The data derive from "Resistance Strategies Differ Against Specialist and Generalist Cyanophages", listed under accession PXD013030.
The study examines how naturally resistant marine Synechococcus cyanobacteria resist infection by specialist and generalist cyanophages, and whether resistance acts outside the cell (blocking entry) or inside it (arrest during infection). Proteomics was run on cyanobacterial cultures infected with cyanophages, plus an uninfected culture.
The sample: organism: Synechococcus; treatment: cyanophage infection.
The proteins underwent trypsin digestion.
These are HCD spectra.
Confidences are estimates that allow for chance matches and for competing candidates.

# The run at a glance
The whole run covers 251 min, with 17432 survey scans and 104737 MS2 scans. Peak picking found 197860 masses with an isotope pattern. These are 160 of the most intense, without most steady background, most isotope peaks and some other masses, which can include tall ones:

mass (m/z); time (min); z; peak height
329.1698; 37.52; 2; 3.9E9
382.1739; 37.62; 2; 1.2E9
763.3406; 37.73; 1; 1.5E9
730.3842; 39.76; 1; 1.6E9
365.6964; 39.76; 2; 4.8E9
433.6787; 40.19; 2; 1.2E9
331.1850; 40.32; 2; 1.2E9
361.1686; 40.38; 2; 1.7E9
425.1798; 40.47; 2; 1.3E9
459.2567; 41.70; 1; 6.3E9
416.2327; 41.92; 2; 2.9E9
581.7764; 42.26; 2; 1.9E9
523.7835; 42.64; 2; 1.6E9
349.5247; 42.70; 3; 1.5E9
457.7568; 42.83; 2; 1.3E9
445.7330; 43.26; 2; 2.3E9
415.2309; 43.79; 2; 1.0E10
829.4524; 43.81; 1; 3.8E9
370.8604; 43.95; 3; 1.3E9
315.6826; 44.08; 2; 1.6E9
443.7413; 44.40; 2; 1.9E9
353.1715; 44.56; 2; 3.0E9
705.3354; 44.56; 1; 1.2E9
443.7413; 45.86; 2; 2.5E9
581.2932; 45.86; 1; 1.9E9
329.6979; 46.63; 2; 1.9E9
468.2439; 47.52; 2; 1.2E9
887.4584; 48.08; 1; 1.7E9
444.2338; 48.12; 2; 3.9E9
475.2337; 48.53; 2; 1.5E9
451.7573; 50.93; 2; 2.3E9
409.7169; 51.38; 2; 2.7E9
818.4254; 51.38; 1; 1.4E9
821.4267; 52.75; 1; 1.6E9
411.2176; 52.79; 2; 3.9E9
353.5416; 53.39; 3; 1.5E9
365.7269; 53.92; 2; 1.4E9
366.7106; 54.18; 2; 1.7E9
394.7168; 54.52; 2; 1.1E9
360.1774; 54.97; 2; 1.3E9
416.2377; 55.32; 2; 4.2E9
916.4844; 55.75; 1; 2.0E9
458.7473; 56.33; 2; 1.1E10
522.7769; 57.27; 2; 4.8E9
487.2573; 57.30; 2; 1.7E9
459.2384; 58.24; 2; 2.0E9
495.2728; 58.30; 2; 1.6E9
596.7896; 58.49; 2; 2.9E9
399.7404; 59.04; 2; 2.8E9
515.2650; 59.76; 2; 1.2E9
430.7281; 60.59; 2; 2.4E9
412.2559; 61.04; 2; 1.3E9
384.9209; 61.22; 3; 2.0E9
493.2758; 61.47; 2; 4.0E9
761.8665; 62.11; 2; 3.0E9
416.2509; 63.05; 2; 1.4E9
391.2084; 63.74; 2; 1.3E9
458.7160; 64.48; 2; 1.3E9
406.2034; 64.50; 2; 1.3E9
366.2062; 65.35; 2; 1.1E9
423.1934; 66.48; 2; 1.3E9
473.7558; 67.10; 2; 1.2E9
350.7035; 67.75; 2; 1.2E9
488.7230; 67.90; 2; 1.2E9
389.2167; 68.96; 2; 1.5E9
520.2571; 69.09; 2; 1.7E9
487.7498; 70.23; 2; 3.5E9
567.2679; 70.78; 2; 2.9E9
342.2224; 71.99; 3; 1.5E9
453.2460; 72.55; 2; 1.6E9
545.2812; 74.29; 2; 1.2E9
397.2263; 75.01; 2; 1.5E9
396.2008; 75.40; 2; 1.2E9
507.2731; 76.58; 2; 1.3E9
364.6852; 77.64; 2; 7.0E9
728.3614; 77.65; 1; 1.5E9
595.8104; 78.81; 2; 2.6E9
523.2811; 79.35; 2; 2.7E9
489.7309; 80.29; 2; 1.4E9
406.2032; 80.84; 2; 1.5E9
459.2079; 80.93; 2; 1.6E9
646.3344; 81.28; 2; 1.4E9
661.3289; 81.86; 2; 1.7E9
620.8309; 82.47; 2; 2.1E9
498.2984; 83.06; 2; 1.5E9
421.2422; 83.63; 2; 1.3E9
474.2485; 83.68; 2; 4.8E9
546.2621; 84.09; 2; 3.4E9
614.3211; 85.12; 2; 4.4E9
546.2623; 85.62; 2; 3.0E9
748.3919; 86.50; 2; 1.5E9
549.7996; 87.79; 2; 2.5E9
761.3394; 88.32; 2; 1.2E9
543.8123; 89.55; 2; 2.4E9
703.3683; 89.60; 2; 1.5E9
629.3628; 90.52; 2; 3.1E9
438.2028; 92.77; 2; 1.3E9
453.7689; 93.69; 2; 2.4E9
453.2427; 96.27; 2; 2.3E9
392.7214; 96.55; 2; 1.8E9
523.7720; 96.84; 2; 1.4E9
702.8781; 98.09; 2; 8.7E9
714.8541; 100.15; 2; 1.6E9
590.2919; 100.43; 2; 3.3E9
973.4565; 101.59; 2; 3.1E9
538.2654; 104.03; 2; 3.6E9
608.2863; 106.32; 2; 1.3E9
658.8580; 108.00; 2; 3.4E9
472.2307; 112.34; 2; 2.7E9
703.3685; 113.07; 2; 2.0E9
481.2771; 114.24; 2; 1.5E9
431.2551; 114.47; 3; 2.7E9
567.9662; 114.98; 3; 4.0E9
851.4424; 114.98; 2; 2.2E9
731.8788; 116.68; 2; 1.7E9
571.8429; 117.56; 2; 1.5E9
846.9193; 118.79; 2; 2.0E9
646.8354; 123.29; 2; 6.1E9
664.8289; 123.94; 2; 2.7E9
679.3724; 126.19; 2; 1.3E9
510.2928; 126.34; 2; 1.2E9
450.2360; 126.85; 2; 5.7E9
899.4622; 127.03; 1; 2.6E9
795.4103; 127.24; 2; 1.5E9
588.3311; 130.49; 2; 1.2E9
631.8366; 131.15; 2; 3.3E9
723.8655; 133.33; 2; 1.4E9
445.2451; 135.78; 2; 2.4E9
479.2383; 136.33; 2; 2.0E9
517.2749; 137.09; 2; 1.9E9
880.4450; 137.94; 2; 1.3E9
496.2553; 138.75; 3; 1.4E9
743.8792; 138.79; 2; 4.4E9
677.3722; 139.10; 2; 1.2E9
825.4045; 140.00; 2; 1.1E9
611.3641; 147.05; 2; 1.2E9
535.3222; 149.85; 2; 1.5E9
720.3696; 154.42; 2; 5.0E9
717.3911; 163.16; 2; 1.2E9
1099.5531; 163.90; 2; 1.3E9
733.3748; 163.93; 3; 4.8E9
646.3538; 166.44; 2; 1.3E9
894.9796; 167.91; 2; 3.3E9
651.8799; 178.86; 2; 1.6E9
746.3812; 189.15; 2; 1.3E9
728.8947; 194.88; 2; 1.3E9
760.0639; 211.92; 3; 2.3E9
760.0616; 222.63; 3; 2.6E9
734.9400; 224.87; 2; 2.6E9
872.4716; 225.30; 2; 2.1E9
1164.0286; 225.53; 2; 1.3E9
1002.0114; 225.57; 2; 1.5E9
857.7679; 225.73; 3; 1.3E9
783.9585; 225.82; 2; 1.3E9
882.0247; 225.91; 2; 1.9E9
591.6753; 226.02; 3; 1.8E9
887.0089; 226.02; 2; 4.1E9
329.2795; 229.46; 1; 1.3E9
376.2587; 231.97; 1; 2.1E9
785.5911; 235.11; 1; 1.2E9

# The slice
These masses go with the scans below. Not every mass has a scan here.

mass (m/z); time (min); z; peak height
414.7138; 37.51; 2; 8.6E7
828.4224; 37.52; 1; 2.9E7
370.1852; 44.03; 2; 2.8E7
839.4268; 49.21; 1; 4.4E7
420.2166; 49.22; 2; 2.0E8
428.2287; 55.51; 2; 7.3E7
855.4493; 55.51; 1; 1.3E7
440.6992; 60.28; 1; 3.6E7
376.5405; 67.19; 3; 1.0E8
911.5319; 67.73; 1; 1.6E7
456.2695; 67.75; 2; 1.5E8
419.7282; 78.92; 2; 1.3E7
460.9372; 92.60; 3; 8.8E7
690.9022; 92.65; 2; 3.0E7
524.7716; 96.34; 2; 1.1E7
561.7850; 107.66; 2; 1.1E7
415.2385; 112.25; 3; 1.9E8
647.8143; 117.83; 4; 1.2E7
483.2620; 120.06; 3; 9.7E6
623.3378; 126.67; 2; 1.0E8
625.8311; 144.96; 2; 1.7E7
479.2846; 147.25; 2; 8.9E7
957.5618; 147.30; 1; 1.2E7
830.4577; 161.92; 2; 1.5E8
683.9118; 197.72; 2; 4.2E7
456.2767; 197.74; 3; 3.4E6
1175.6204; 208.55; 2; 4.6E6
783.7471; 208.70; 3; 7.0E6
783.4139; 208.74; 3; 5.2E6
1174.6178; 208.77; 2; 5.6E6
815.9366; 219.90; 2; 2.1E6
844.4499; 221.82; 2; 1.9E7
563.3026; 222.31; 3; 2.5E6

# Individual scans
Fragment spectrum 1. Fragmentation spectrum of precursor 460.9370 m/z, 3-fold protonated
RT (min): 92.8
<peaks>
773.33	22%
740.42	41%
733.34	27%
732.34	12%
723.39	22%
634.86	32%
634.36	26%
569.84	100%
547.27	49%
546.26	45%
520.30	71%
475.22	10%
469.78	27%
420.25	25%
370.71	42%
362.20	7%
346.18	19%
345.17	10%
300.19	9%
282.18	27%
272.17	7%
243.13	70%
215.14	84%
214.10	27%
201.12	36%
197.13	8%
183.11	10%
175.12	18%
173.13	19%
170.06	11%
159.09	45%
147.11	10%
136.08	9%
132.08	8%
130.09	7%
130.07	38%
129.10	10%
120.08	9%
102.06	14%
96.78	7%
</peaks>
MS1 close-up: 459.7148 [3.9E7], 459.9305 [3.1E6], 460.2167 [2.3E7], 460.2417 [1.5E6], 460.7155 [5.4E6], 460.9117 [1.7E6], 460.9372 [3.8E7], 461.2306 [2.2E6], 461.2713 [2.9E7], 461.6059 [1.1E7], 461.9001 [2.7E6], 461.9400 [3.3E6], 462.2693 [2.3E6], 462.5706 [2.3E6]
Candidates:
1) LEVTVVPTNRPR | 0.99
Labelled peaks:
102.06  imm. E
173.13  int(VT-CO)
175.12  y1
183.11  int(VT-H2O)
197.13  int(VP)
201.12  int(VT)
215.14  a2
243.13  b2
272.17  y2
282.18  int(VTV-H2O)
300.19  int(VTV)
362.20  y6-NH3++
370.71  y6++
420.25  y7++
469.78  y8++
520.30  y9++
569.84  y10++
634.36  y11++
634.86  y11++ 13C
723.39  y6-NH3
740.42  y6

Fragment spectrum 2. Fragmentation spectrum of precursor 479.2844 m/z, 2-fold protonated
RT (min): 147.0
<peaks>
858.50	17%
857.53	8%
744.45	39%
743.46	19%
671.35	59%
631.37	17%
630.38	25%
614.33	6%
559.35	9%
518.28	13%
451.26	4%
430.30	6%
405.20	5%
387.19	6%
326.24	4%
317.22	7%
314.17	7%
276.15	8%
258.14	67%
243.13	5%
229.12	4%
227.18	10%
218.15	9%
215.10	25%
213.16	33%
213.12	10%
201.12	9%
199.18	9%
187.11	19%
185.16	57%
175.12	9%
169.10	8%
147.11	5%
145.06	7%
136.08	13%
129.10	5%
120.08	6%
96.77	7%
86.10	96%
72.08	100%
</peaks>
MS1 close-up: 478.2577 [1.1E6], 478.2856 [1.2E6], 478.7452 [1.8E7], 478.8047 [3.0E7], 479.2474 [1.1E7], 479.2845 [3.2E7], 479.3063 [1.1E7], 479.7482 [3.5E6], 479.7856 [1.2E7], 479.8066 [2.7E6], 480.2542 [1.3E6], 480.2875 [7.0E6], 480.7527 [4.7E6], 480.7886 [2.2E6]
Candidates:
1) VDLAEIVAK | 0.99
Labelled peaks:
72.08  imm. V
86.10  imm. L/I
129.10  y1-H2O
147.11  y1
185.16  int(IV-CO)
187.11  a2
201.12  y2-NH3
213.16  int(IV)
215.10  b2
218.15  y2
229.12  int(DL)
243.13  int(EI)
314.17  int(LAE)
317.22  y3
430.30  y4
559.35  y5
630.38  y6
743.46  y7
858.50  y8

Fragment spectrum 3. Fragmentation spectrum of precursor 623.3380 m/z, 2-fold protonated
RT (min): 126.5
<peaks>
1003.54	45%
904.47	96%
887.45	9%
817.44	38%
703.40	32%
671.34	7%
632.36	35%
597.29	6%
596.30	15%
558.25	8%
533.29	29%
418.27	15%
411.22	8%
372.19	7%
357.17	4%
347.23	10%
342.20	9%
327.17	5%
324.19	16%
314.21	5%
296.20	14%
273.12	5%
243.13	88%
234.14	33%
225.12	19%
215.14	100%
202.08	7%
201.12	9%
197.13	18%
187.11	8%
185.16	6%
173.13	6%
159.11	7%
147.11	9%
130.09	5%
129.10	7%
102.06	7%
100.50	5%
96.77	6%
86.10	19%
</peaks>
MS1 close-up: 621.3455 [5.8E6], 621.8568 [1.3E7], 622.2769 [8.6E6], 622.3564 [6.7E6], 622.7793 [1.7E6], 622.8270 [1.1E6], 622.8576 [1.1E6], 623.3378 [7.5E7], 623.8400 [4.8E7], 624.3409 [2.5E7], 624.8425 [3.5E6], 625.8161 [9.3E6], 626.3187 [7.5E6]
Candidates:
1) ELVSNAVDAISK | 0.99
Labelled peaks:
86.10  imm. L/I
102.06  a1
129.10  y1-H2O
130.09  y1-NH3
147.11  y1
159.11  int(VS-CO)
173.13  int(IS-CO)
187.11  int(VS)
201.12  int(IS)
202.08  int(SN)
215.14  a2
225.12  b2-H2O
234.14  y2
243.13  b2
273.12  int(SNA)
314.21  a3
324.19  b3-H2O
342.20  b3
347.23  y3
357.17  int(AVDA)
372.19  int(VSNA)
411.22  b4-H2O
418.27  y4
533.29  y5
596.30  b6-H2O
597.29  b6-NH3
632.36  y6
703.40  y7
817.44  y8
887.45  y9-NH3
904.47  y9
1003.54  y10

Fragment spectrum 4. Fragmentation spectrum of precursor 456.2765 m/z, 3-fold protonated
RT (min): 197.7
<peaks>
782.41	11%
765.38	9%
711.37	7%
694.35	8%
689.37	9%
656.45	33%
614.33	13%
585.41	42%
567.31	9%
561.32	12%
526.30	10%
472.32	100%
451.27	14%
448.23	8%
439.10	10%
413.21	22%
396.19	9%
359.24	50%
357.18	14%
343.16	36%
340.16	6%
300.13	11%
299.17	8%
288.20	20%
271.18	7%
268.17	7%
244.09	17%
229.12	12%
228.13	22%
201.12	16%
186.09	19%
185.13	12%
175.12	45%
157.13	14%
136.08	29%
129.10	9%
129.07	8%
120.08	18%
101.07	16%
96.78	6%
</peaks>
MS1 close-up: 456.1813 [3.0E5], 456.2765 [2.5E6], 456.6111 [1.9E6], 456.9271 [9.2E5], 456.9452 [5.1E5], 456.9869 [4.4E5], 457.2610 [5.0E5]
Candidates:
1) INNALGQALLALR | 0.65
2) INNALGQALLAIR | 0.35
Leucine and isoleucine cannot be told apart here.
Labelled peaks for the leading candidate:
101.07  imm. Q
157.13  int(AL-CO)
175.12  y1
185.13  int(AL)
186.09  int(NA)
228.13  b2
271.18  y2-NH3
288.20  y2
299.17  int(NAL)
300.13  int(NNA)
359.24  y3
396.19  b4-NH3
413.21  b4
472.32  y4
526.30  b5
585.41  y5
656.45  y6
694.35  b7-NH3
711.37  b7
765.38  b8-NH3
782.41  b8

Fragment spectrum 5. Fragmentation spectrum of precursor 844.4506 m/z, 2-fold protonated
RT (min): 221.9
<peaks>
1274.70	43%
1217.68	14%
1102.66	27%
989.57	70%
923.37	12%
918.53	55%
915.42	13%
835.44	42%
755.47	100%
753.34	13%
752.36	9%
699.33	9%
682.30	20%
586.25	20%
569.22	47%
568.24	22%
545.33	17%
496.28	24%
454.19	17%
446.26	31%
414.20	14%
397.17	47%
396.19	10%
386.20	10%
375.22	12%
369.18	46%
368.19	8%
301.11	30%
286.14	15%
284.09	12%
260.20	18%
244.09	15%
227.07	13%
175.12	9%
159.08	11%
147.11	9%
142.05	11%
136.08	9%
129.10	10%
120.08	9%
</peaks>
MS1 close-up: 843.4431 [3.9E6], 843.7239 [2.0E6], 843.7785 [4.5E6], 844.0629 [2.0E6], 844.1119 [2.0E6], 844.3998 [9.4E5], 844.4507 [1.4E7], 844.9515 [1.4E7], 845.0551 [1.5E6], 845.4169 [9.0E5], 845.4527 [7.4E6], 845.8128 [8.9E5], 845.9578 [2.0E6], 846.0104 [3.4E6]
Candidates:
1) [Carbamidomethyl]-EGGLGDLAYPLVADLK | 0.40
2) E[Carbamidomethyl]GGLGDLAYPLVADLK | 0.25
Too few site-determining ions to place the modification firmly.
Labelled peaks for the leading candidate:
129.10  y1-H2O
136.08  imm. Y
147.11  y1
159.08  a1
244.09  b2
260.20  y2
286.14  int(LGD)
301.11  b3
375.22  y3
386.20  a4
396.19  b4-H2O
414.20  b4
446.26  y4
496.28  int(PLVAD)
545.33  y5
568.24  b6-H2O
586.25  b6
699.33  b7
752.36  b8-H2O
755.47  y7
835.44  p-H2O++
915.42  b9-H2O
918.53  y8
989.57  y9
1102.66  y10
1217.68  y11
1274.70  y12

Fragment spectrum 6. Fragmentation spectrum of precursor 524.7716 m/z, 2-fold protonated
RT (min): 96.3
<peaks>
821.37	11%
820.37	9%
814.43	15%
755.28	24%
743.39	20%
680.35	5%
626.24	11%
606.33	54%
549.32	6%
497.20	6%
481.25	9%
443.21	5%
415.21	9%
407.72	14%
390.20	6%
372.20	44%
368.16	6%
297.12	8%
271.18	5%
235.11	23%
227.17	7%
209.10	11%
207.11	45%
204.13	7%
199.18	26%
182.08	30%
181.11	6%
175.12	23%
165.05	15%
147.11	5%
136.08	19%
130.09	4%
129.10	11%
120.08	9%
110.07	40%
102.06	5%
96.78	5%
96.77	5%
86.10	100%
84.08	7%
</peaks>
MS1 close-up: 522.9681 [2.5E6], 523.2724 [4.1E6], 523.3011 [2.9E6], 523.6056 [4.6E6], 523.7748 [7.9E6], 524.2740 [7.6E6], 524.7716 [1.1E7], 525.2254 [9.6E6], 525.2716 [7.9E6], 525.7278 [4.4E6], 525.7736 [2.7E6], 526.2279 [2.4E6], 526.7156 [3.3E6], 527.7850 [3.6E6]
Candidates:
1) SFAHGFNIR | 0.99
Labelled peaks:
86.10  imm. L/I
110.07  imm. H
120.08  imm. F
175.12  y1
181.11  int(AH-CO)
207.11  a2
209.10  int(AH)
235.11  b2
271.18  y2-NH3
372.20  y6++
407.72  y7++
481.25  y8++
549.32  y4
606.33  y5
743.39  y6
814.43  y7

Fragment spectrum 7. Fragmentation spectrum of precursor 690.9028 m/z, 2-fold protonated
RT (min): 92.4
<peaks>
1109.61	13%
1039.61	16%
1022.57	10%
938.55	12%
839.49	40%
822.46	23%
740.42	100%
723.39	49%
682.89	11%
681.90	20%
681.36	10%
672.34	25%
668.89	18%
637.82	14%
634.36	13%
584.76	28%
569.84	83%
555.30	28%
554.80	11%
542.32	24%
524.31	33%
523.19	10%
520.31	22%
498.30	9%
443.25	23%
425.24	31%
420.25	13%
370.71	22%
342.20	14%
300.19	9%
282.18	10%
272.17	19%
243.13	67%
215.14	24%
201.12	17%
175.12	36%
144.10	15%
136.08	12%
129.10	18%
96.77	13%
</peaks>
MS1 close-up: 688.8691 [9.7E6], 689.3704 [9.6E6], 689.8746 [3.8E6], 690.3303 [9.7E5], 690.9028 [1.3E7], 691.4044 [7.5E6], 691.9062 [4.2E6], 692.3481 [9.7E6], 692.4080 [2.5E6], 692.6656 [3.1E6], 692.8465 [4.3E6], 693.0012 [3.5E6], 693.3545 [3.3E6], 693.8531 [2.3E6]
Same neutral mass as scan 1, at another charge and at about the same time. Shared peaks include scan 1's y1, y2, y6, y6++, y7++, y9++, y10++ and y11++.
Candidates:
1) LEVTVVPTNRPR | 0.99
Labelled peaks:
175.12  y1
201.12  int(VT)
215.14  a2
243.13  b2
272.17  y2
282.18  int(VTV-H2O)
300.19  int(VTV)
342.20  b3
370.71  y6++
420.25  y7++
425.24  b4-H2O
443.25  b4
520.31  y9++
524.31  b5-H2O
542.32  b5
569.84  y10++
634.36  y11++
681.90  p-H2O++
723.39  y6-NH3
740.42  y6
822.46  y7-NH3
839.49  b8
938.55  y8
1022.57  y9-NH3
1039.61  y9

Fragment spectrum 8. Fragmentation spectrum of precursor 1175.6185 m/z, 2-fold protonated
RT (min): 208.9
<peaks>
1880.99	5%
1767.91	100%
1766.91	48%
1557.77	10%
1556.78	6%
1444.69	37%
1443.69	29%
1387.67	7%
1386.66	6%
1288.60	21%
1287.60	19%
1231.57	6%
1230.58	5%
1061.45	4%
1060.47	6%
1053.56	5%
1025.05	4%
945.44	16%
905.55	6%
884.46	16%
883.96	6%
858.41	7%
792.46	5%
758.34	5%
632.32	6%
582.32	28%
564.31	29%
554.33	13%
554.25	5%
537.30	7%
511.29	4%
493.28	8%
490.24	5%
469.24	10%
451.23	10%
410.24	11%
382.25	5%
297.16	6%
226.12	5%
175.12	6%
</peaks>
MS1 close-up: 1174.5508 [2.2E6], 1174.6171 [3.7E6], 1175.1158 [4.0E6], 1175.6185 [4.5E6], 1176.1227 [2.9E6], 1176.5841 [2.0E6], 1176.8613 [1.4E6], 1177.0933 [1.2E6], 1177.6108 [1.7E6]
Candidates:
1) ATAGPALPLIGVGGIDSPEAAWER selected as M+2 | 0.99
Labelled peaks:
175.12  y1
226.12  b3-H2O
297.16  int(AGPA)
451.23  b6-H2O
469.24  b6
490.24  y3
554.33  a7
564.31  b7-H2O
582.32  b7
792.46  b9
858.41  y7
883.96  y17++
884.46  y17++ 13C
905.55  b10
945.44  y8
1060.47  y9
1230.58  y11
1231.57  y11 13C
1287.60  y12
1288.60  y12 13C
1386.66  y13
1387.67  y13 13C
1443.69  y14
1444.69  y14 13C
1556.78  y15
1557.77  y15 13C
1766.91  y17
1767.91  y17 13C

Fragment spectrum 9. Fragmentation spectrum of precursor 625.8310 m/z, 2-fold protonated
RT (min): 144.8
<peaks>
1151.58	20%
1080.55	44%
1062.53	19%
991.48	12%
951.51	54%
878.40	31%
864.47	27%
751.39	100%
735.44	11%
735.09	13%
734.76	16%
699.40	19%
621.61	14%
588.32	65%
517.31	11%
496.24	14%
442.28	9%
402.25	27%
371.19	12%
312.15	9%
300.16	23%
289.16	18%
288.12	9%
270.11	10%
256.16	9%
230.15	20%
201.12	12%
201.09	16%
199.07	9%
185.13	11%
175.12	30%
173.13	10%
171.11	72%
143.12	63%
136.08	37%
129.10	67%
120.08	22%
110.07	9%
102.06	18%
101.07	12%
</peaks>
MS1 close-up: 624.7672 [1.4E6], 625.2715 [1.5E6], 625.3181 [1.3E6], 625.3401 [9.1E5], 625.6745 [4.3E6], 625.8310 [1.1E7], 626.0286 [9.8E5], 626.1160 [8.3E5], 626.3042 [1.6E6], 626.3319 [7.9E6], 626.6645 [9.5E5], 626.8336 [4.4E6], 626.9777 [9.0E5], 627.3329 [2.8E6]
Candidates:
1) VAESLYWINR | 0.99
Labelled peaks:
102.06  imm. E
136.08  imm. Y
143.12  a2
171.11  b2
173.13  int(SL-CO)
175.12  y1
201.09  int(AE)
201.12  int(SL)
270.11  int(AES-H2O)
288.12  int(AES)
289.16  y2
300.16  b3
402.25  y3
588.32  y4
751.39  y5
864.47  y6
951.51  y7
1062.53  y8-H2O
1080.55  y8
1151.58  y9

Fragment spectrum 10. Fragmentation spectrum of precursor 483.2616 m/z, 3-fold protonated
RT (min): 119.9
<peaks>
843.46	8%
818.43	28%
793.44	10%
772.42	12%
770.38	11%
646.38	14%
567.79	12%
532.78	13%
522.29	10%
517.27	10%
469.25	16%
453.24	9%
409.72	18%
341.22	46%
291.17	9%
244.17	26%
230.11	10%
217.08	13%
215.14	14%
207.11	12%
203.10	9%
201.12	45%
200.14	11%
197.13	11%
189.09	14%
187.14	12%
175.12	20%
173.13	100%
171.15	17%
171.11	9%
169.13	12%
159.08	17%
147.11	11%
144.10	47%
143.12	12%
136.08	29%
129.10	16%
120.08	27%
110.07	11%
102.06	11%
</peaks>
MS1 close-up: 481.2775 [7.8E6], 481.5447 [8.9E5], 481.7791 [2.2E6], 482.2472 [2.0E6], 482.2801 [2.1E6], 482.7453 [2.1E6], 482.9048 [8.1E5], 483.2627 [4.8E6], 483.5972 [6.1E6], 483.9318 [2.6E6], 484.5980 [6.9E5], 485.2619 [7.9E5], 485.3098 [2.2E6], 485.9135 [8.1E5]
Candidates:
1) SLLTGASPGWHPPK | 0.99
Labelled peaks:
110.07  imm. H
129.10  y1-H2O
147.11  y1
159.08  int(TG)
171.11  y3++
173.13  a2
187.14  int(LT-CO)
197.13  int(LT-H2O)
201.12  b2
215.14  int(LT)
230.11  int(TGA)
244.17  y2
341.22  y3
409.72  y7++
453.24  y8++
517.27  y10++
567.79  y11++
818.43  y7

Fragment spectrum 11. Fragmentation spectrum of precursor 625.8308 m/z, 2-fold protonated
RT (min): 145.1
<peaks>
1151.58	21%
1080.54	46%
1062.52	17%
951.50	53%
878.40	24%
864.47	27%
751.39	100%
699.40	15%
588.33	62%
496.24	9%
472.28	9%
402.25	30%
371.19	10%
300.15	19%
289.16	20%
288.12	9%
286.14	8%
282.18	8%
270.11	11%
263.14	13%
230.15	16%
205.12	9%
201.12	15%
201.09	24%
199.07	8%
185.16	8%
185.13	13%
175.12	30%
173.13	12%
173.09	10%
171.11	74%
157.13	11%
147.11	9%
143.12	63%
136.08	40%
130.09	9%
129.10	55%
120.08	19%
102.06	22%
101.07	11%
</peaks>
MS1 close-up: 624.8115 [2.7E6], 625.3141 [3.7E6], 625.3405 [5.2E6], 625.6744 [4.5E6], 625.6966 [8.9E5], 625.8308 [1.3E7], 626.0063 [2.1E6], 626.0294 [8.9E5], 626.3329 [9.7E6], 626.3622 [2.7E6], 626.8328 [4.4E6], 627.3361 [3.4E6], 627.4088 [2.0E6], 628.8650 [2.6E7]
The same precursor as scan 9 and at about the same time. The peaks in common include that scan's y2, y3, y4, y5, y6, y7, y8 and y9.
Candidates:
1) VAESLYWINR | 0.99
Labelled peaks:
102.06  imm. E
136.08  imm. Y
143.12  a2
171.11  b2
173.09  int(AE-CO)
173.13  int(SL-CO)
175.12  y1
201.09  int(AE)
201.12  int(SL)
270.11  int(AES-H2O)
288.12  int(AES)
289.16  y2
300.15  b3
402.25  y3
588.33  y4
751.39  y5
864.47  y6
951.50  y7
1080.54  y8
1151.58  y9

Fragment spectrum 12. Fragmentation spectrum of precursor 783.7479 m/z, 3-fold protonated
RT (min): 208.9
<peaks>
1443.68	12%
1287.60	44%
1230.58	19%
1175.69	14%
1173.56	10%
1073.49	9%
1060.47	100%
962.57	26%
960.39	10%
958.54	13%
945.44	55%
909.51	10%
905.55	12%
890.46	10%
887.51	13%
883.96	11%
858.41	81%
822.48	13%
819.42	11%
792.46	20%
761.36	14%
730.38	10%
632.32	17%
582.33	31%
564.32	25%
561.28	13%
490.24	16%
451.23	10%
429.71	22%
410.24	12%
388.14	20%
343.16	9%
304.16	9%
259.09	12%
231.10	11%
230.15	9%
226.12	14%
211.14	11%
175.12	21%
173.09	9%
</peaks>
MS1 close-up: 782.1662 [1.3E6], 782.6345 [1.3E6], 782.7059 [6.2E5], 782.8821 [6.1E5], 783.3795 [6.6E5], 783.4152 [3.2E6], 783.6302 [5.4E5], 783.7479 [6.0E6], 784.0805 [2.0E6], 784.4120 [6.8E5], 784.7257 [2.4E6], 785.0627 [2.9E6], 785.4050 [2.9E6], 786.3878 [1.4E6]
Candidates:
1) ATAGPALPLIGVGGIDSPEAAWER selected as M+1 | 0.99
Labelled peaks:
173.09  b2
175.12  y1
211.14  int(LP)
226.12  b3-H2O
304.16  y2
343.16  int(GGID)
429.71  y7++
451.23  b6-H2O
490.24  y3
561.28  y4
564.32  b7-H2O
582.33  b7
632.32  y5
761.36  y6
792.46  b9
858.41  y7
883.96  y17++
905.55  b10
945.44  y8
962.57  b11
1060.47  y9
1173.56  y10
1175.69  b14
1230.58  y11
1287.60  y12
1443.68  y14

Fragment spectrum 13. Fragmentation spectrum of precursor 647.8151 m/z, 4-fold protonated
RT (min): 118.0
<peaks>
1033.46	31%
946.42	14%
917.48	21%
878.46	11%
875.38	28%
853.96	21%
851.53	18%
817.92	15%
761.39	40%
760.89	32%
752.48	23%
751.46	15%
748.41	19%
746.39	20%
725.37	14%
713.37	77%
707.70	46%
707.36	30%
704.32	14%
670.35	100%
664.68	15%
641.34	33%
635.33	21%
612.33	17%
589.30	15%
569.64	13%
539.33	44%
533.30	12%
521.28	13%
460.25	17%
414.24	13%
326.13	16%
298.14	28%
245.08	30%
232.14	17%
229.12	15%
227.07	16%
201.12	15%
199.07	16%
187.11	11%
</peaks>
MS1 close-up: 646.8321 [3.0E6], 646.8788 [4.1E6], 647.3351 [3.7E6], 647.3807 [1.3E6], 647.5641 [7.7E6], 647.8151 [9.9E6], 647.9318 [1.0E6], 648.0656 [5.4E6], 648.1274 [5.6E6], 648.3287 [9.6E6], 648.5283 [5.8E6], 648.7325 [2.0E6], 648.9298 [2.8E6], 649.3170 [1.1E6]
Candidates:
1) ANPISDSN[Deamidated]AIAQVGTISAGNDEEVGR selected as M+2 | 0.45
2) AN[Deamidated]PISDSNAIAQVGTISAGNDEEVGR selected as M+2 | 0.35
3) ANPISDSNAIAQ[Deamidated]VGTISAGNDEEVGR selected as M+2 | 0.10
Labelled peaks for the leading candidate:
232.14  y2
460.25  y4
589.30  y5
704.32  y6
875.38  y8
946.42  y9
1033.46  y10

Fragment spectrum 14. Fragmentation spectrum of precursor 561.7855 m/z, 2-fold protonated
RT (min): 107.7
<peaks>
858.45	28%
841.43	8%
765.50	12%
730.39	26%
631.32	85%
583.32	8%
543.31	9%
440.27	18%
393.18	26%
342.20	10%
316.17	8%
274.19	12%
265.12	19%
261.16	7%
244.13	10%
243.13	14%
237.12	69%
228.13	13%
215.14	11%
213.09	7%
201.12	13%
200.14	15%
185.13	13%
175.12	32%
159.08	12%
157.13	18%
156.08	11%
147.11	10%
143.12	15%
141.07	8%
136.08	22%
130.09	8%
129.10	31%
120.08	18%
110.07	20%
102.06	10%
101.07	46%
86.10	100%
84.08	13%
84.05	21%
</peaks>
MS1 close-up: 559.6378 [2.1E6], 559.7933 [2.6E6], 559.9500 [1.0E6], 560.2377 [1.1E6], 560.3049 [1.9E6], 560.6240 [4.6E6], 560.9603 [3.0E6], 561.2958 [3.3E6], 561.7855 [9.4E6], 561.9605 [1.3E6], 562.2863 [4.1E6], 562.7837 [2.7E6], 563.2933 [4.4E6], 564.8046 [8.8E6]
Candidates:
1) TYQVPMEVR | 0.99
Labelled peaks:
84.05  imm. E-H2O
101.07  imm. Q
102.06  imm. E
136.08  imm. Y
175.12  y1
200.14  int(QV-CO)
228.13  int(QV)
237.12  a2
265.12  b2
274.19  y2
316.17  y5++
393.18  b3
631.32  y5
730.39  y6
841.43  y7-NH3
858.45  y7

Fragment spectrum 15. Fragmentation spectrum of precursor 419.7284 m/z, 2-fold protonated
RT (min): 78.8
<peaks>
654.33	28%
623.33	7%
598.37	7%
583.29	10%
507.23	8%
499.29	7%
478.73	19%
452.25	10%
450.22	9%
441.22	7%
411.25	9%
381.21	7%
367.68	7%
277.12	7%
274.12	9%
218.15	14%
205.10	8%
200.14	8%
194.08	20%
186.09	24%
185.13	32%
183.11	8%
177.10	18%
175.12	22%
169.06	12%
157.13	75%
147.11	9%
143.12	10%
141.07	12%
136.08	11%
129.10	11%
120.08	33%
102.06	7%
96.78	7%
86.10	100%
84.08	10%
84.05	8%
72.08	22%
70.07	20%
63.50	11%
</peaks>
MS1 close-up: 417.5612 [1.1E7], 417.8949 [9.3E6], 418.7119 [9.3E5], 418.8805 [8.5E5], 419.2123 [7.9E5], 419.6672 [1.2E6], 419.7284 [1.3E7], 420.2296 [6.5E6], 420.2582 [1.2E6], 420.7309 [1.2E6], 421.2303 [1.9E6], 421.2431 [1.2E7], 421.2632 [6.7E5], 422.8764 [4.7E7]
Candidates:
1) ALAMAYAK | 0.99
Labelled peaks:
84.08  imm. K-NH3
86.10  imm. L/I
129.10  y1-H2O
136.08  imm. Y
147.11  y1
157.13  a2
185.13  b2
200.14  y2-H2O
218.15  y2
274.12  int(AMA)
381.21  y3
452.25  y4
583.29  y5
654.33  y6

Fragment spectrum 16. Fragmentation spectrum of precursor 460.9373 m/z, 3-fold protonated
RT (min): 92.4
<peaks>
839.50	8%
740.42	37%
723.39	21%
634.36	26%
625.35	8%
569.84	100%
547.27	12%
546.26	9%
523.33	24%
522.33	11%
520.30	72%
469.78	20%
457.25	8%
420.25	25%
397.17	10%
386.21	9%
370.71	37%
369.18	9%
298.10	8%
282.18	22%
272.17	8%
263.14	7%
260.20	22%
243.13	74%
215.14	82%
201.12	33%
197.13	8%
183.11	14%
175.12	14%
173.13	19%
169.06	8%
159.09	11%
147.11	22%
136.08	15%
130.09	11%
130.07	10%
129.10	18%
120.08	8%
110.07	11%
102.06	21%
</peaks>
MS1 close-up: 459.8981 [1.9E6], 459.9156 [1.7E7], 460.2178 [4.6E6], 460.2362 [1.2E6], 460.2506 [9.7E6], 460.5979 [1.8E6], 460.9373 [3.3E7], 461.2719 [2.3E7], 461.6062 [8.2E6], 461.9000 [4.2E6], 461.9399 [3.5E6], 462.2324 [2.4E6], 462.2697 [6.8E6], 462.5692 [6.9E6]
The same precursor as scan 1 and at about the same time. Shared peaks include scan 1's y2, y6, y6++, y7++, y8++, y9++, y10++ and y11++.
Candidates:
1) LEVTVVPTNRPR | 0.99
Labelled peaks:
102.06  imm. E
173.13  int(VT-CO)
175.12  y1
183.11  int(VT-H2O)
197.13  int(VP)
201.12  int(VT)
215.14  a2
243.13  b2
272.17  y2
370.71  y6++
420.25  y7++
469.78  y8++
520.30  y9++
569.84  y10++
625.35  y5-H2O
634.36  y11++
723.39  y6-NH3
740.42  y6

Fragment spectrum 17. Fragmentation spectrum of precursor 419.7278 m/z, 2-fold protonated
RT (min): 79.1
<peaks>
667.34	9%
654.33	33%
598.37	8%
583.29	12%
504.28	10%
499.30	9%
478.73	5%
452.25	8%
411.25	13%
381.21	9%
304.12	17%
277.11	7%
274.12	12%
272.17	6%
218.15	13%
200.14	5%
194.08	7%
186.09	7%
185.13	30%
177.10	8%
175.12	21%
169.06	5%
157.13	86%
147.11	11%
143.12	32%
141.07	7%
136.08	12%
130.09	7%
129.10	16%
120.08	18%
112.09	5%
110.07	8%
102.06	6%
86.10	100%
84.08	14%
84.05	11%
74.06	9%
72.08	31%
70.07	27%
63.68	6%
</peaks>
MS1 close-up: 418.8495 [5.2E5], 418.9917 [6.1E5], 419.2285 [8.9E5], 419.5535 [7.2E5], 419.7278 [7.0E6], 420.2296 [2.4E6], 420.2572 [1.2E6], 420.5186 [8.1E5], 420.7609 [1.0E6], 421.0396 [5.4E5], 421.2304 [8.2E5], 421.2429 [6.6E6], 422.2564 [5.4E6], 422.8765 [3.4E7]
The same precursor as scan 15 and at about the same time. Recurring here: that scan's b2, y1, y2, y3, y4, y5 and y6.
Candidates:
1) ALAMAYAK | 0.99
Labelled peaks:
84.08  imm. K-NH3
86.10  imm. L/I
129.10  y1-H2O
130.09  y1-NH3
136.08  imm. Y
147.11  y1
157.13  a2
185.13  b2
200.14  y2-H2O
218.15  y2
274.12  int(AMA)
381.21  y3
452.25  y4
583.29  y5
654.33  y6

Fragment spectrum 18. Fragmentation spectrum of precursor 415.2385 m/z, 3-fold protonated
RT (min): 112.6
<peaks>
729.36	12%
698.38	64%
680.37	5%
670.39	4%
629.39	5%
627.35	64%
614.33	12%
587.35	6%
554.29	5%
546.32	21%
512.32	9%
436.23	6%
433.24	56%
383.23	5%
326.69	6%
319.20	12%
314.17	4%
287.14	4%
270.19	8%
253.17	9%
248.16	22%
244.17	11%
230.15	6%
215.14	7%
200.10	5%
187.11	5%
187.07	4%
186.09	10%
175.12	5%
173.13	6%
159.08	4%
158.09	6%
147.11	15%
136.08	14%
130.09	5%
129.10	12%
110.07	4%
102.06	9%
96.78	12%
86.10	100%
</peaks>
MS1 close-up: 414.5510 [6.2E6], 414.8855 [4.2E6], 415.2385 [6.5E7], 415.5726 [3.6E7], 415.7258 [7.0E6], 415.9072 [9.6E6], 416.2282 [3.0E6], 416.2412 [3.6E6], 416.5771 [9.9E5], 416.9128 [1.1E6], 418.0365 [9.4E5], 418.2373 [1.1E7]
Candidates:
1) LRLEDAINATK | 0.75
2) LRIEDALNATK | 0.25
Leucine and isoleucine cannot be told apart here.
Labelled peaks for the leading candidate:
86.10  imm. L/I
102.06  imm. E
129.10  y1-H2O
130.09  y1-NH3
147.11  y1
158.09  int(NA-CO)
159.08  int(DA-CO)
186.09  int(NA)
187.07  int(DA)
230.15  y2-H2O
248.16  y2
253.17  b2-NH3
270.19  b2
287.14  int(NAT)
314.17  b5++
319.20  y3
433.24  y4
512.32  b4
546.32  y5
627.35  b5
670.39  a6
680.37  b6-H2O
698.38  b6

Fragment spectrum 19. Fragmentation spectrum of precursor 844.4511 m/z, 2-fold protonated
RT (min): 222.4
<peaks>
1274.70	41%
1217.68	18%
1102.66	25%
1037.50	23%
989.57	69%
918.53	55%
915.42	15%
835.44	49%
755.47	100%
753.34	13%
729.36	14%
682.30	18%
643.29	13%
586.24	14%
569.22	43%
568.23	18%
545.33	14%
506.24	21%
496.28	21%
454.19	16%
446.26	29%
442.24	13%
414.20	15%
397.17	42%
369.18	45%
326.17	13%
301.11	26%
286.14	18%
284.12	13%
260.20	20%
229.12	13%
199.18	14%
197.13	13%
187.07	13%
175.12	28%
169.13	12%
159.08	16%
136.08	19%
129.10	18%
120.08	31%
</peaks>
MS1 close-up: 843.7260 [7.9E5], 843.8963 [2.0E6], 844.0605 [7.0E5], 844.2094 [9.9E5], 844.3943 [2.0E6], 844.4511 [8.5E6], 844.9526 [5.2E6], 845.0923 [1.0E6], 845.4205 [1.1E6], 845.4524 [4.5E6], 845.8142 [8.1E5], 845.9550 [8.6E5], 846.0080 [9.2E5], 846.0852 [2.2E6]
Candidates:
1) [Carbamidomethyl]-EGGLGDLAYPLVADLK | 0.65
2) E[Carbamidomethyl]GGLGDLAYPLVADLK | 0.05
Too few site-determining ions to place the modification firmly.
Labelled peaks for the leading candidate:
129.10  y1-H2O
136.08  imm. Y
159.08  a1
187.07  b1
229.12  int(DL)
260.20  y2
286.14  int(LGD)
301.11  b3
414.20  b4
446.26  y4
496.28  int(PLVAD)
545.33  y5
568.23  b6-H2O
586.24  b6
755.47  y7
835.44  p-H2O++
915.42  b9-H2O
918.53  y8
989.57  y9
1102.66  y10
1217.68  y11
1274.70  y12

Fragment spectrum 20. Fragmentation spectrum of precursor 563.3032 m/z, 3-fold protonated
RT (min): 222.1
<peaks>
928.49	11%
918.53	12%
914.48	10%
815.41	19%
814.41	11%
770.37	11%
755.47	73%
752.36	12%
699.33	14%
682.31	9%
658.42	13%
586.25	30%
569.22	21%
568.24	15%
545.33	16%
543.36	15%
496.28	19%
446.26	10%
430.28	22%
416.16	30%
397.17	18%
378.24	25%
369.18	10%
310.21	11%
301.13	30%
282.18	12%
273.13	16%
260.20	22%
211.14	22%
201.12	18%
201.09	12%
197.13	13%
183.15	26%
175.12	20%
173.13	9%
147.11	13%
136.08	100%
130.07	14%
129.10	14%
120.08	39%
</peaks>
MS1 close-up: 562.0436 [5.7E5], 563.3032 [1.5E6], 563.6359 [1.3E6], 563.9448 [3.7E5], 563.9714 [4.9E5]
Candidates:
1) [Carbamidomethyl]-EGGLGDLAYPLVADLK | 0.60
2) E[Carbamidomethyl]GGLGDLAYPLVADLK | 0.10
3) EGGLGD[Carbamidomethyl]LAYPLVADLK | 0.05
Too few site-determining ions to place the modification firmly.
Labelled peaks for the leading candidate:
129.10  y1-H2O
136.08  imm. Y
147.11  y1
183.15  int(PL-CO)
211.14  int(PL)
260.20  y2
310.21  int(PLV)
378.24  y7++
446.26  y4
496.28  int(PLVAD)
545.33  y5
568.24  b6-H2O
586.25  b6
658.42  y6
699.33  b7
752.36  b8-H2O
755.47  y7
770.37  b8
918.53  y8

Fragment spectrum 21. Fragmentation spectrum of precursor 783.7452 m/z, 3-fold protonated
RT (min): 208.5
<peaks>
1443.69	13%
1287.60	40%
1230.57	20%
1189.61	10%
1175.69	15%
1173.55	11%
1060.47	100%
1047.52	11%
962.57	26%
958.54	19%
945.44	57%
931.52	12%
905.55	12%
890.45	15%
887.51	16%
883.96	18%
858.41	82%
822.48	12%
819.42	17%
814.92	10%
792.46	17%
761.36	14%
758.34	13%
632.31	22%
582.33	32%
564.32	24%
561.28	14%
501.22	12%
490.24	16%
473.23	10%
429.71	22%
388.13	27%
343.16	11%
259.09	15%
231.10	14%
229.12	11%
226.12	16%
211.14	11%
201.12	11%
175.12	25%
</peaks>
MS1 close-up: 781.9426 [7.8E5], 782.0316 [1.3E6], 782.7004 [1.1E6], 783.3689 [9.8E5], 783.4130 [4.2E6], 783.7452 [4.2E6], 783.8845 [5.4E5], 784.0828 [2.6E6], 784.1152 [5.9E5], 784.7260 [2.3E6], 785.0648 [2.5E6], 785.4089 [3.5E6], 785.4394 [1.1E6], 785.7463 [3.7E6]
Candidates:
1) ATAGPALPLIGVGGIDSPEAAWER selected as M+1 | 0.99
Labelled peaks:
175.12  y1
201.12  int(ID-CO)
211.14  int(LP)
226.12  b3-H2O
229.12  int(ID)
343.16  int(GGID)
429.71  y7++
473.23  y8++
490.24  y3
561.28  y4
564.32  b7-H2O
582.33  b7
632.31  y5
761.36  y6
792.46  b9
858.41  y7
883.96  y17++
905.55  b10
945.44  y8
962.57  b11
1060.47  y9
1173.55  y10
1175.69  b14
1230.57  y11
1287.60  y12
1443.69  y14

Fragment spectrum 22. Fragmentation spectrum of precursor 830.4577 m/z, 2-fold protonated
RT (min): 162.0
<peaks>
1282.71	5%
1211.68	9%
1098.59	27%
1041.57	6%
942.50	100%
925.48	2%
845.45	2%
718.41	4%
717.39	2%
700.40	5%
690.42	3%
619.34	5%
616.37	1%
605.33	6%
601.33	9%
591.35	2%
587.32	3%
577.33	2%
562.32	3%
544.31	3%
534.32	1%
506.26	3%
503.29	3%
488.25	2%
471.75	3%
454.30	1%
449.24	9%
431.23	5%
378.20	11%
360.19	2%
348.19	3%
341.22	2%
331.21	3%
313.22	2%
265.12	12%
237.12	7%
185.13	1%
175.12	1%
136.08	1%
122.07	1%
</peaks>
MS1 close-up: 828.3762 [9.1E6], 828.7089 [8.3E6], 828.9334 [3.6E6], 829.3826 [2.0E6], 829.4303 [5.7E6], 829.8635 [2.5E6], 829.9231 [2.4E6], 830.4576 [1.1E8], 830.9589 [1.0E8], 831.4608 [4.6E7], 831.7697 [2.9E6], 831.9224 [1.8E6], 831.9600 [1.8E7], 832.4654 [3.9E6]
Candidates:
1) TYLALGVPGASVAEGVR | 0.99
Labelled peaks:
136.08  imm. Y
175.12  y1
185.13  int(LA)
237.12  a2
265.12  b2
331.21  y3
341.22  int(ALGV)
348.19  int(YLA)
360.19  b3-H2O
378.20  b3
431.23  b4-H2O
449.24  b4
471.75  y10++
534.32  a5
544.31  b5-H2O
562.32  b5
591.35  a6
601.33  b6-H2O
619.34  b6
690.42  a7
700.40  b7-H2O
717.39  y7
718.41  b7
845.45  y9
942.50  y10
1041.57  y11
1098.59  y12
1211.68  y13
1282.71  y14

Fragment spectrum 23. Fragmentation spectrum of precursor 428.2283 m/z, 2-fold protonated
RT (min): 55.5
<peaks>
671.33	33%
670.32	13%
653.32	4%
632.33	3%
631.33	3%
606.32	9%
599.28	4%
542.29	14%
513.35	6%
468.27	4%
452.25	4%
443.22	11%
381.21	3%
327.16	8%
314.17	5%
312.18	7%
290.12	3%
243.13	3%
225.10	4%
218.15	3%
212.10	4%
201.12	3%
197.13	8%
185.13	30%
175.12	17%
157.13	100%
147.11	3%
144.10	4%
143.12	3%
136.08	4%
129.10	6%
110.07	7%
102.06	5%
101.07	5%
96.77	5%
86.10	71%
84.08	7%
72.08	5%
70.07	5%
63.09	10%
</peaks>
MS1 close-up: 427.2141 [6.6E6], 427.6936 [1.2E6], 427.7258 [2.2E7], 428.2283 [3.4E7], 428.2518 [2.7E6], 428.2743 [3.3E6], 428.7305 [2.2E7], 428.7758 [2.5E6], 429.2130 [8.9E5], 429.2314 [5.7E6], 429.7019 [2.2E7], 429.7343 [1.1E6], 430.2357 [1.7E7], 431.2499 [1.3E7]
Candidates:
1) ALAM[Oxidation]AYAK selected as M+1 | 0.99
Labelled peaks:
84.08  imm. K-NH3
86.10  imm. L/I
129.10  y1-H2O
136.08  imm. Y
147.11  y1
157.13  a2
185.13  b2
201.12  y2-NH3
218.15  y2
290.12  int(AM[Oxidation]A)
381.21  y3
452.25  y4
599.28  y5
606.32  y6-CH4SO
670.32  y6
671.33  y6 13C

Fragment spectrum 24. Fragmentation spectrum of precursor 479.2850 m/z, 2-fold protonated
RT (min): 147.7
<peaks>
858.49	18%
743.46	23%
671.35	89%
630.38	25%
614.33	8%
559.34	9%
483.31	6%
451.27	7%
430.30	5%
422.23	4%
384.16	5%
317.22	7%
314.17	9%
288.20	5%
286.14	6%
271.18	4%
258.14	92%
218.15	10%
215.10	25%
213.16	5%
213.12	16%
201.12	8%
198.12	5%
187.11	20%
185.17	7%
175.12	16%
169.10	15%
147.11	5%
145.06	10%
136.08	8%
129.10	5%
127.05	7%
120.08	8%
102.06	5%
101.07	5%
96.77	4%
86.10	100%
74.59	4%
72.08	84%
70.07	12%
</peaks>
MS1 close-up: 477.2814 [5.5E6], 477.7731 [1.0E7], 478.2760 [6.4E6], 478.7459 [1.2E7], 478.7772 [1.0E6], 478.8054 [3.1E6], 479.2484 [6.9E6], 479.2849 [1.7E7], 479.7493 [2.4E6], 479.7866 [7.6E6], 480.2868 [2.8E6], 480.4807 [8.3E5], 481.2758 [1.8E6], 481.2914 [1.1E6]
Same precursor as scan 2. The peaks in common include that scan's y1, y2, y3, y4, y5, y6, y7 and y8.
Candidates:
1) VDLAEIVAK | 0.99
Labelled peaks:
72.08  imm. V
86.10  imm. L/I
102.06  imm. E
129.10  y1-H2O
147.11  y1
185.17  int(IV-CO)
187.11  a2
201.12  y2-NH3
213.16  int(IV)
215.10  b2
218.15  y2
314.17  int(LAE)
317.22  y3
430.30  y4
559.34  y5
630.38  y6
743.46  y7
858.49  y8

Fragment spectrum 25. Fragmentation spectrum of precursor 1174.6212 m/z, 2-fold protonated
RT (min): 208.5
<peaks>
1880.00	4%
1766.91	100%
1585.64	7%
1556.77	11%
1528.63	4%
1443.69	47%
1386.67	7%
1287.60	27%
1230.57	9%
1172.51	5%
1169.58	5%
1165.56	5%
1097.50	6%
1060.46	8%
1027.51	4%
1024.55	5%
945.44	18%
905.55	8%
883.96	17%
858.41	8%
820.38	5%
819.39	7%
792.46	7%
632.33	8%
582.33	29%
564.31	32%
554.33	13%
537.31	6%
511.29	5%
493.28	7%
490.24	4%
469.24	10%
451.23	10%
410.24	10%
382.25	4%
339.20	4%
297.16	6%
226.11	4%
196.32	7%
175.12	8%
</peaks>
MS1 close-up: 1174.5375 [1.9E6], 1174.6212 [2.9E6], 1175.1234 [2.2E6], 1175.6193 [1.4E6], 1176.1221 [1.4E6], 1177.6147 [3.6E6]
Candidates:
1) ATAGPALPLIGVGGIDSPEAAWER | 0.99
Labelled peaks:
226.11  int(AGP)
297.16  int(AGPA)
339.20  int(GPAL)
451.23  b6-H2O
469.24  b6
490.24  y3
554.33  a7
564.31  b7-H2O
582.33  b7
792.46  b9
858.41  y7
883.96  y17++
905.55  b10
945.44  y8
1024.55  y20++
1060.46  y9
1230.57  y11
1287.60  y12
1386.67  y13
1443.69  y14
1556.77  y15
1766.91  y17
1880.00  y18

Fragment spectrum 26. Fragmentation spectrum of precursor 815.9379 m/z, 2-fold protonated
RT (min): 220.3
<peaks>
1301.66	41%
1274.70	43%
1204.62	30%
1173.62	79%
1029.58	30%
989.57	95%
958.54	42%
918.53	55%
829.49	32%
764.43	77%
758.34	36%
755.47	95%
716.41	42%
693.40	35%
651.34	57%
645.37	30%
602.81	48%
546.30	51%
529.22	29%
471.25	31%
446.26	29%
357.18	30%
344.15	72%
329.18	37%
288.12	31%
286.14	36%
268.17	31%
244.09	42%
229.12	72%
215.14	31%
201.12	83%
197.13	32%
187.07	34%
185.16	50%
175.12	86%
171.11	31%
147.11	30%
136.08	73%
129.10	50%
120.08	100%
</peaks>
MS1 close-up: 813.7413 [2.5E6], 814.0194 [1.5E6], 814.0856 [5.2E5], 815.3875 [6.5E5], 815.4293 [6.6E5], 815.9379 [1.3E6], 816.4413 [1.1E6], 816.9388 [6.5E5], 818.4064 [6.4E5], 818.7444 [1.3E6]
Candidates:
1) EGGLGDLAYPLVADLK | 0.99
Labelled peaks:
129.10  y1-H2O
136.08  imm. Y
147.11  y1
187.07  b2
244.09  b3
286.14  int(LGD)
329.18  a4
357.18  b4
446.26  y4
529.22  b6
755.47  y7
918.53  y8
989.57  y9
1274.70  y12

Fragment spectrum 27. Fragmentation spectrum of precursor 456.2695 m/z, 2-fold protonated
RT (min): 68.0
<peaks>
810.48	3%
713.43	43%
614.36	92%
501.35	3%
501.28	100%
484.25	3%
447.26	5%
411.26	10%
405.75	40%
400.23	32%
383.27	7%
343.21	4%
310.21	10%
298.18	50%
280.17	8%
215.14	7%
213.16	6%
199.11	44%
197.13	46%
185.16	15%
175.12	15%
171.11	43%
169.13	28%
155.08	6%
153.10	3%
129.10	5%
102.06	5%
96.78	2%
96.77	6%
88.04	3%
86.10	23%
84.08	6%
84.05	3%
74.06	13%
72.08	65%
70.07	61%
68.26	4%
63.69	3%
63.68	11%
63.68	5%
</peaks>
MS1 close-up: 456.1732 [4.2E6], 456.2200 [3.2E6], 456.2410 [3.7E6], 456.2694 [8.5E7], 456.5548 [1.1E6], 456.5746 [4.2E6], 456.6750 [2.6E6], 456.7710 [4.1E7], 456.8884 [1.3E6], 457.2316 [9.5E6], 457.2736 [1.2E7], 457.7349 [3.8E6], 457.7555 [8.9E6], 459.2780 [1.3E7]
Candidates:
1) TPVLTGPAR | 0.99
Labelled peaks:
70.07  imm. P
72.08  imm. V
74.06  a1
86.10  imm. L/I
155.08  int(GP)
169.13  int(PV-CO)
171.11  a2
175.12  y1
185.16  int(VL-CO)
197.13  int(PV)
199.11  b2
213.16  int(VL)
215.14  int(LT)
280.17  b3-H2O
298.18  b3
310.21  int(PVL)
343.21  y3
383.27  a4
400.23  y4
405.75  y8++
411.26  b4
447.26  p-H2O++
484.25  y5-NH3
501.28  y5
614.36  y6
713.43  y7
810.48  y8

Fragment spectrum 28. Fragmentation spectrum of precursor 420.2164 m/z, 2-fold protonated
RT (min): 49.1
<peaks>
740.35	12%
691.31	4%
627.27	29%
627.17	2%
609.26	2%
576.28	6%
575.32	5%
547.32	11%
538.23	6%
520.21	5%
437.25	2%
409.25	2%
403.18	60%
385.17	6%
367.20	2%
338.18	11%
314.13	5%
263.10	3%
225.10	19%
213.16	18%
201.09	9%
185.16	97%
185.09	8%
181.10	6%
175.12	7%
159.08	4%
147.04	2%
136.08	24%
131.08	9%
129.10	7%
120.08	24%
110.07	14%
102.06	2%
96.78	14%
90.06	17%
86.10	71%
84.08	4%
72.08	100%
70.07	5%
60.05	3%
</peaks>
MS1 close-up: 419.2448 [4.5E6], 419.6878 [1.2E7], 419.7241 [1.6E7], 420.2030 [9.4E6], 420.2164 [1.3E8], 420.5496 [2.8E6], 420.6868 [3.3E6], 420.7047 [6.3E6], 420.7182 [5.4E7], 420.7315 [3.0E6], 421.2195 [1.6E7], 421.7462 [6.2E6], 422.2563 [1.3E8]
Candidates:
1) VISHPSEA | 0.99
Labelled peaks:
60.05  imm. S
70.07  imm. P
72.08  imm. V
86.10  imm. L/I
90.06  y1
102.06  imm. E
110.07  imm. H
185.09  int(PS)
185.16  a2
201.09  y2-H2O
213.16  b2
225.10  int(SH)
314.13  int(PSE)
338.18  int(ISH)
385.17  y4-H2O
403.18  y4
409.25  a4
437.25  b4
609.26  y6-H2O
627.27  y6
740.35  y7

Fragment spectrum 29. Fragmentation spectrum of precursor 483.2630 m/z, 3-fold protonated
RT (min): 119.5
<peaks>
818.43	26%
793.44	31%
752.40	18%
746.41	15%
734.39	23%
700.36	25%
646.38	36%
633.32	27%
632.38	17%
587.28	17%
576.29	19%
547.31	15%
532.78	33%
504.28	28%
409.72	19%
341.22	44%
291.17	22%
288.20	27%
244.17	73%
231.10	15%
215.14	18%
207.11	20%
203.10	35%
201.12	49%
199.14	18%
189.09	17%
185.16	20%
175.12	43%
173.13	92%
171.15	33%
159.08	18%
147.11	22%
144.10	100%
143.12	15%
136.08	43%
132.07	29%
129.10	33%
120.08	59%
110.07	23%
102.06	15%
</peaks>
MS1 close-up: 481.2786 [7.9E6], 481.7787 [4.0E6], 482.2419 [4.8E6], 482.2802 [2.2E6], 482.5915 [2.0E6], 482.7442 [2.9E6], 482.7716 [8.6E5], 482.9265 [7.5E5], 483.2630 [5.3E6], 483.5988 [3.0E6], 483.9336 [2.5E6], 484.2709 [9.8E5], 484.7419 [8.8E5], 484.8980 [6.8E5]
The same precursor as scan 10 and at about the same time. The peaks in common include that scan's b2, y1, y2, y3, y7 and y7++.
Candidates:
1) SLLTGASPGWHPPK | 0.90
Labelled peaks:
110.07  imm. H
129.10  y1-H2O
147.11  y1
173.13  a2
201.12  b2
244.17  y2
341.22  y3
409.72  y7++
818.43  y7

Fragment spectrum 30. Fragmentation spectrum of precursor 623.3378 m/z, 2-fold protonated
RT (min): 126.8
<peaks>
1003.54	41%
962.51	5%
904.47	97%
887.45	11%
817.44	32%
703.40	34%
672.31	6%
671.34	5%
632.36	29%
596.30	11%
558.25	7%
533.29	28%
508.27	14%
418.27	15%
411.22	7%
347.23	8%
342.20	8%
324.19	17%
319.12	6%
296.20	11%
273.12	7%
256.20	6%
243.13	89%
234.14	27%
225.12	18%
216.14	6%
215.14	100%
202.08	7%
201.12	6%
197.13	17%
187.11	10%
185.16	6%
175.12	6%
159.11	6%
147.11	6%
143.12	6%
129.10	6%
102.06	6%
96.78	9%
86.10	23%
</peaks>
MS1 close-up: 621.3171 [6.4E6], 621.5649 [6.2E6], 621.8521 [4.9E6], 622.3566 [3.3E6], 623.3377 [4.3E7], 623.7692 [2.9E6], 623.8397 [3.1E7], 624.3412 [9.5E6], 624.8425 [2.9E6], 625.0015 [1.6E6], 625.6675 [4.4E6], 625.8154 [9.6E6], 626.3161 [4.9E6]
The same precursor as scan 3 and at about the same time. Recurring here: that scan's y3, y4, y5, y6, y7, y8, y9 and y10.
Candidates:
1) ELVSNAVDAISK | 0.99
Labelled peaks:
86.10  imm. L/I
102.06  a1
129.10  y1-H2O
147.11  y1
159.11  int(VS-CO)
187.11  int(VS)
201.12  int(IS)
202.08  int(SN)
215.14  a2
216.14  a2 13C
225.12  b2-H2O
234.14  y2
243.13  b2
273.12  int(SNA)
324.19  b3-H2O
342.20  b3
347.23  y3
411.22  b4-H2O
418.27  y4
533.29  y5
596.30  b6-H2O
632.36  y6
703.40  y7
817.44  y8
887.45  y9-NH3
904.47  y9
1003.54  y10

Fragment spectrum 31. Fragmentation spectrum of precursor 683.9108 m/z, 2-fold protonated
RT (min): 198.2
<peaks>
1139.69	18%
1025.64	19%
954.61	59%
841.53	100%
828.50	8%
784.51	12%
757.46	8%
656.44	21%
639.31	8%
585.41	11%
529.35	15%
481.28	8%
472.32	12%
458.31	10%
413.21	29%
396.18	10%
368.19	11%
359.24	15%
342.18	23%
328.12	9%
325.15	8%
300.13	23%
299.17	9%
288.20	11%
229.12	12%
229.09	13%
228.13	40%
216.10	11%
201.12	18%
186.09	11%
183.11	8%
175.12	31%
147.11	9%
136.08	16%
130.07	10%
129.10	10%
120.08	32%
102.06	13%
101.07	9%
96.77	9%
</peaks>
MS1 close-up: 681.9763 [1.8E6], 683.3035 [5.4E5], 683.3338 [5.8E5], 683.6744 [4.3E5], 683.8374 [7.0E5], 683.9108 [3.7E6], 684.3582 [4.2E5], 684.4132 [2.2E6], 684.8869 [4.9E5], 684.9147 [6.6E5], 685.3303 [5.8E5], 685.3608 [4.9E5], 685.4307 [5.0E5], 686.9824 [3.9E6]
Candidates:
1) INNALGQALLALR | 0.65
2) INNALGQALLAIR | 0.35
Leucine and isoleucine cannot be told apart here.
Labelled peaks for the leading candidate:
101.07  imm. Q
175.12  y1
186.09  int(NA)
228.13  b2
229.09  int(NN)
288.20  y2
299.17  int(NAL)
300.13  int(NNA)
325.15  b3-NH3
342.18  b3
359.24  y3
396.18  b4-NH3
413.21  b4
472.32  y4
585.41  y5
656.44  y6
784.51  y7
841.53  y8
954.61  y9
1025.64  y10
1139.69  y11

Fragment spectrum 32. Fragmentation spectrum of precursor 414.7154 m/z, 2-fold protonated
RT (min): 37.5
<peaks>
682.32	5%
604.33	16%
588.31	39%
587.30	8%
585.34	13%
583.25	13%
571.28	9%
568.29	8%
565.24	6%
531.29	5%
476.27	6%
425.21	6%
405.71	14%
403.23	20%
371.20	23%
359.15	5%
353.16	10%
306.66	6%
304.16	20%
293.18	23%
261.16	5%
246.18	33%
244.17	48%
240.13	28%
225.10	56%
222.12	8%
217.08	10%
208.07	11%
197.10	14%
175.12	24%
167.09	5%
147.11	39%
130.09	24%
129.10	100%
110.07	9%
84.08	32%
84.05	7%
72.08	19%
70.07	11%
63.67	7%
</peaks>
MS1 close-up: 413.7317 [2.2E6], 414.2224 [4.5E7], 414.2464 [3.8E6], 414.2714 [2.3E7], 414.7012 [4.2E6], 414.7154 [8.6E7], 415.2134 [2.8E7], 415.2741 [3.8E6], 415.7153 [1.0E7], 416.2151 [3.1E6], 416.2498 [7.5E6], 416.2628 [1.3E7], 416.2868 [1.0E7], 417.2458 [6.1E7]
Candidates:
1) SHQTEVK | 0.99
Labelled peaks:
72.08  imm. V
84.05  imm. E-H2O
84.08  imm. K-NH3
110.07  imm. H
129.10  y1-H2O
130.09  y1-NH3
147.11  y1
197.10  a2
225.10  b2
246.18  y2
353.16  b3
359.15  int(QTE)
371.20  y6++
405.71  p-H2O++
476.27  y4
565.24  b5-H2O
583.25  b5
587.30  y5-NH3
604.33  y5

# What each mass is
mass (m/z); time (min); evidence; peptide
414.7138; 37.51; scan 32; SHQTEVK
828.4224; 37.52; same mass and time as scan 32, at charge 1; SHQTEVK
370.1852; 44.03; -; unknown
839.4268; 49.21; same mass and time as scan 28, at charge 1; VISHPSEA
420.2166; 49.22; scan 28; VISHPSEA
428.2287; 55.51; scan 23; ALAM[Oxidation]AYAK selected as M+1
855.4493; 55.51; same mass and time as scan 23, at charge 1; ALAM[Oxidation]AYAK selected as M+1
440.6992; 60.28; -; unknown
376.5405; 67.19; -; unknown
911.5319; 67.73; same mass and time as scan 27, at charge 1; TPVLTGPAR
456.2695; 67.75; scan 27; TPVLTGPAR
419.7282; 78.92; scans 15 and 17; ALAMAYAK
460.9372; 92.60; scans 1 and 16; LEVTVVPTNRPR
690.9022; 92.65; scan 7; LEVTVVPTNRPR
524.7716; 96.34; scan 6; SFAHGFNIR
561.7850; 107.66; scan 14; TYQVPMEVR
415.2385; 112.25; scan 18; LRLEDAINATK (I or L uncertain)
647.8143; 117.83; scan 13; ANPISDSN[Deamidated]AIAQVGTISAGNDEEVGR selected as M+2 (uncertain)
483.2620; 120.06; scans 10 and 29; SLLTGASPGWHPPK
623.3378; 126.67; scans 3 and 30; ELVSNAVDAISK
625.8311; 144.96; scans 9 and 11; VAESLYWINR
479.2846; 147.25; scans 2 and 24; VDLAEIVAK
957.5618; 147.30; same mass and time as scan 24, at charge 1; VDLAEIVAK
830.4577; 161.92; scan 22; TYLALGVPGASVAEGVR
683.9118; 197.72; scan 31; INNALGQALLALR (I or L uncertain)
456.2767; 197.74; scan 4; INNALGQALLALR (I or L uncertain)
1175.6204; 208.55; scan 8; ATAGPALPLIGVGGIDSPEAAWER selected as M+2
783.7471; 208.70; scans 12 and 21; ATAGPALPLIGVGGIDSPEAAWER selected as M+1
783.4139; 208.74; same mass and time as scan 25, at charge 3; ATAGPALPLIGVGGIDSPEAAWER
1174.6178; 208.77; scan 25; ATAGPALPLIGVGGIDSPEAAWER
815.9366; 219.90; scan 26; EGGLGDLAYPLVADLK
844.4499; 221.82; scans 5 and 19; [Carbamidomethyl]-EGGLGDLAYPLVADLK (uncertain)
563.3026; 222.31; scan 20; [Carbamidomethyl]-EGGLGDLAYPLVADLK (uncertain)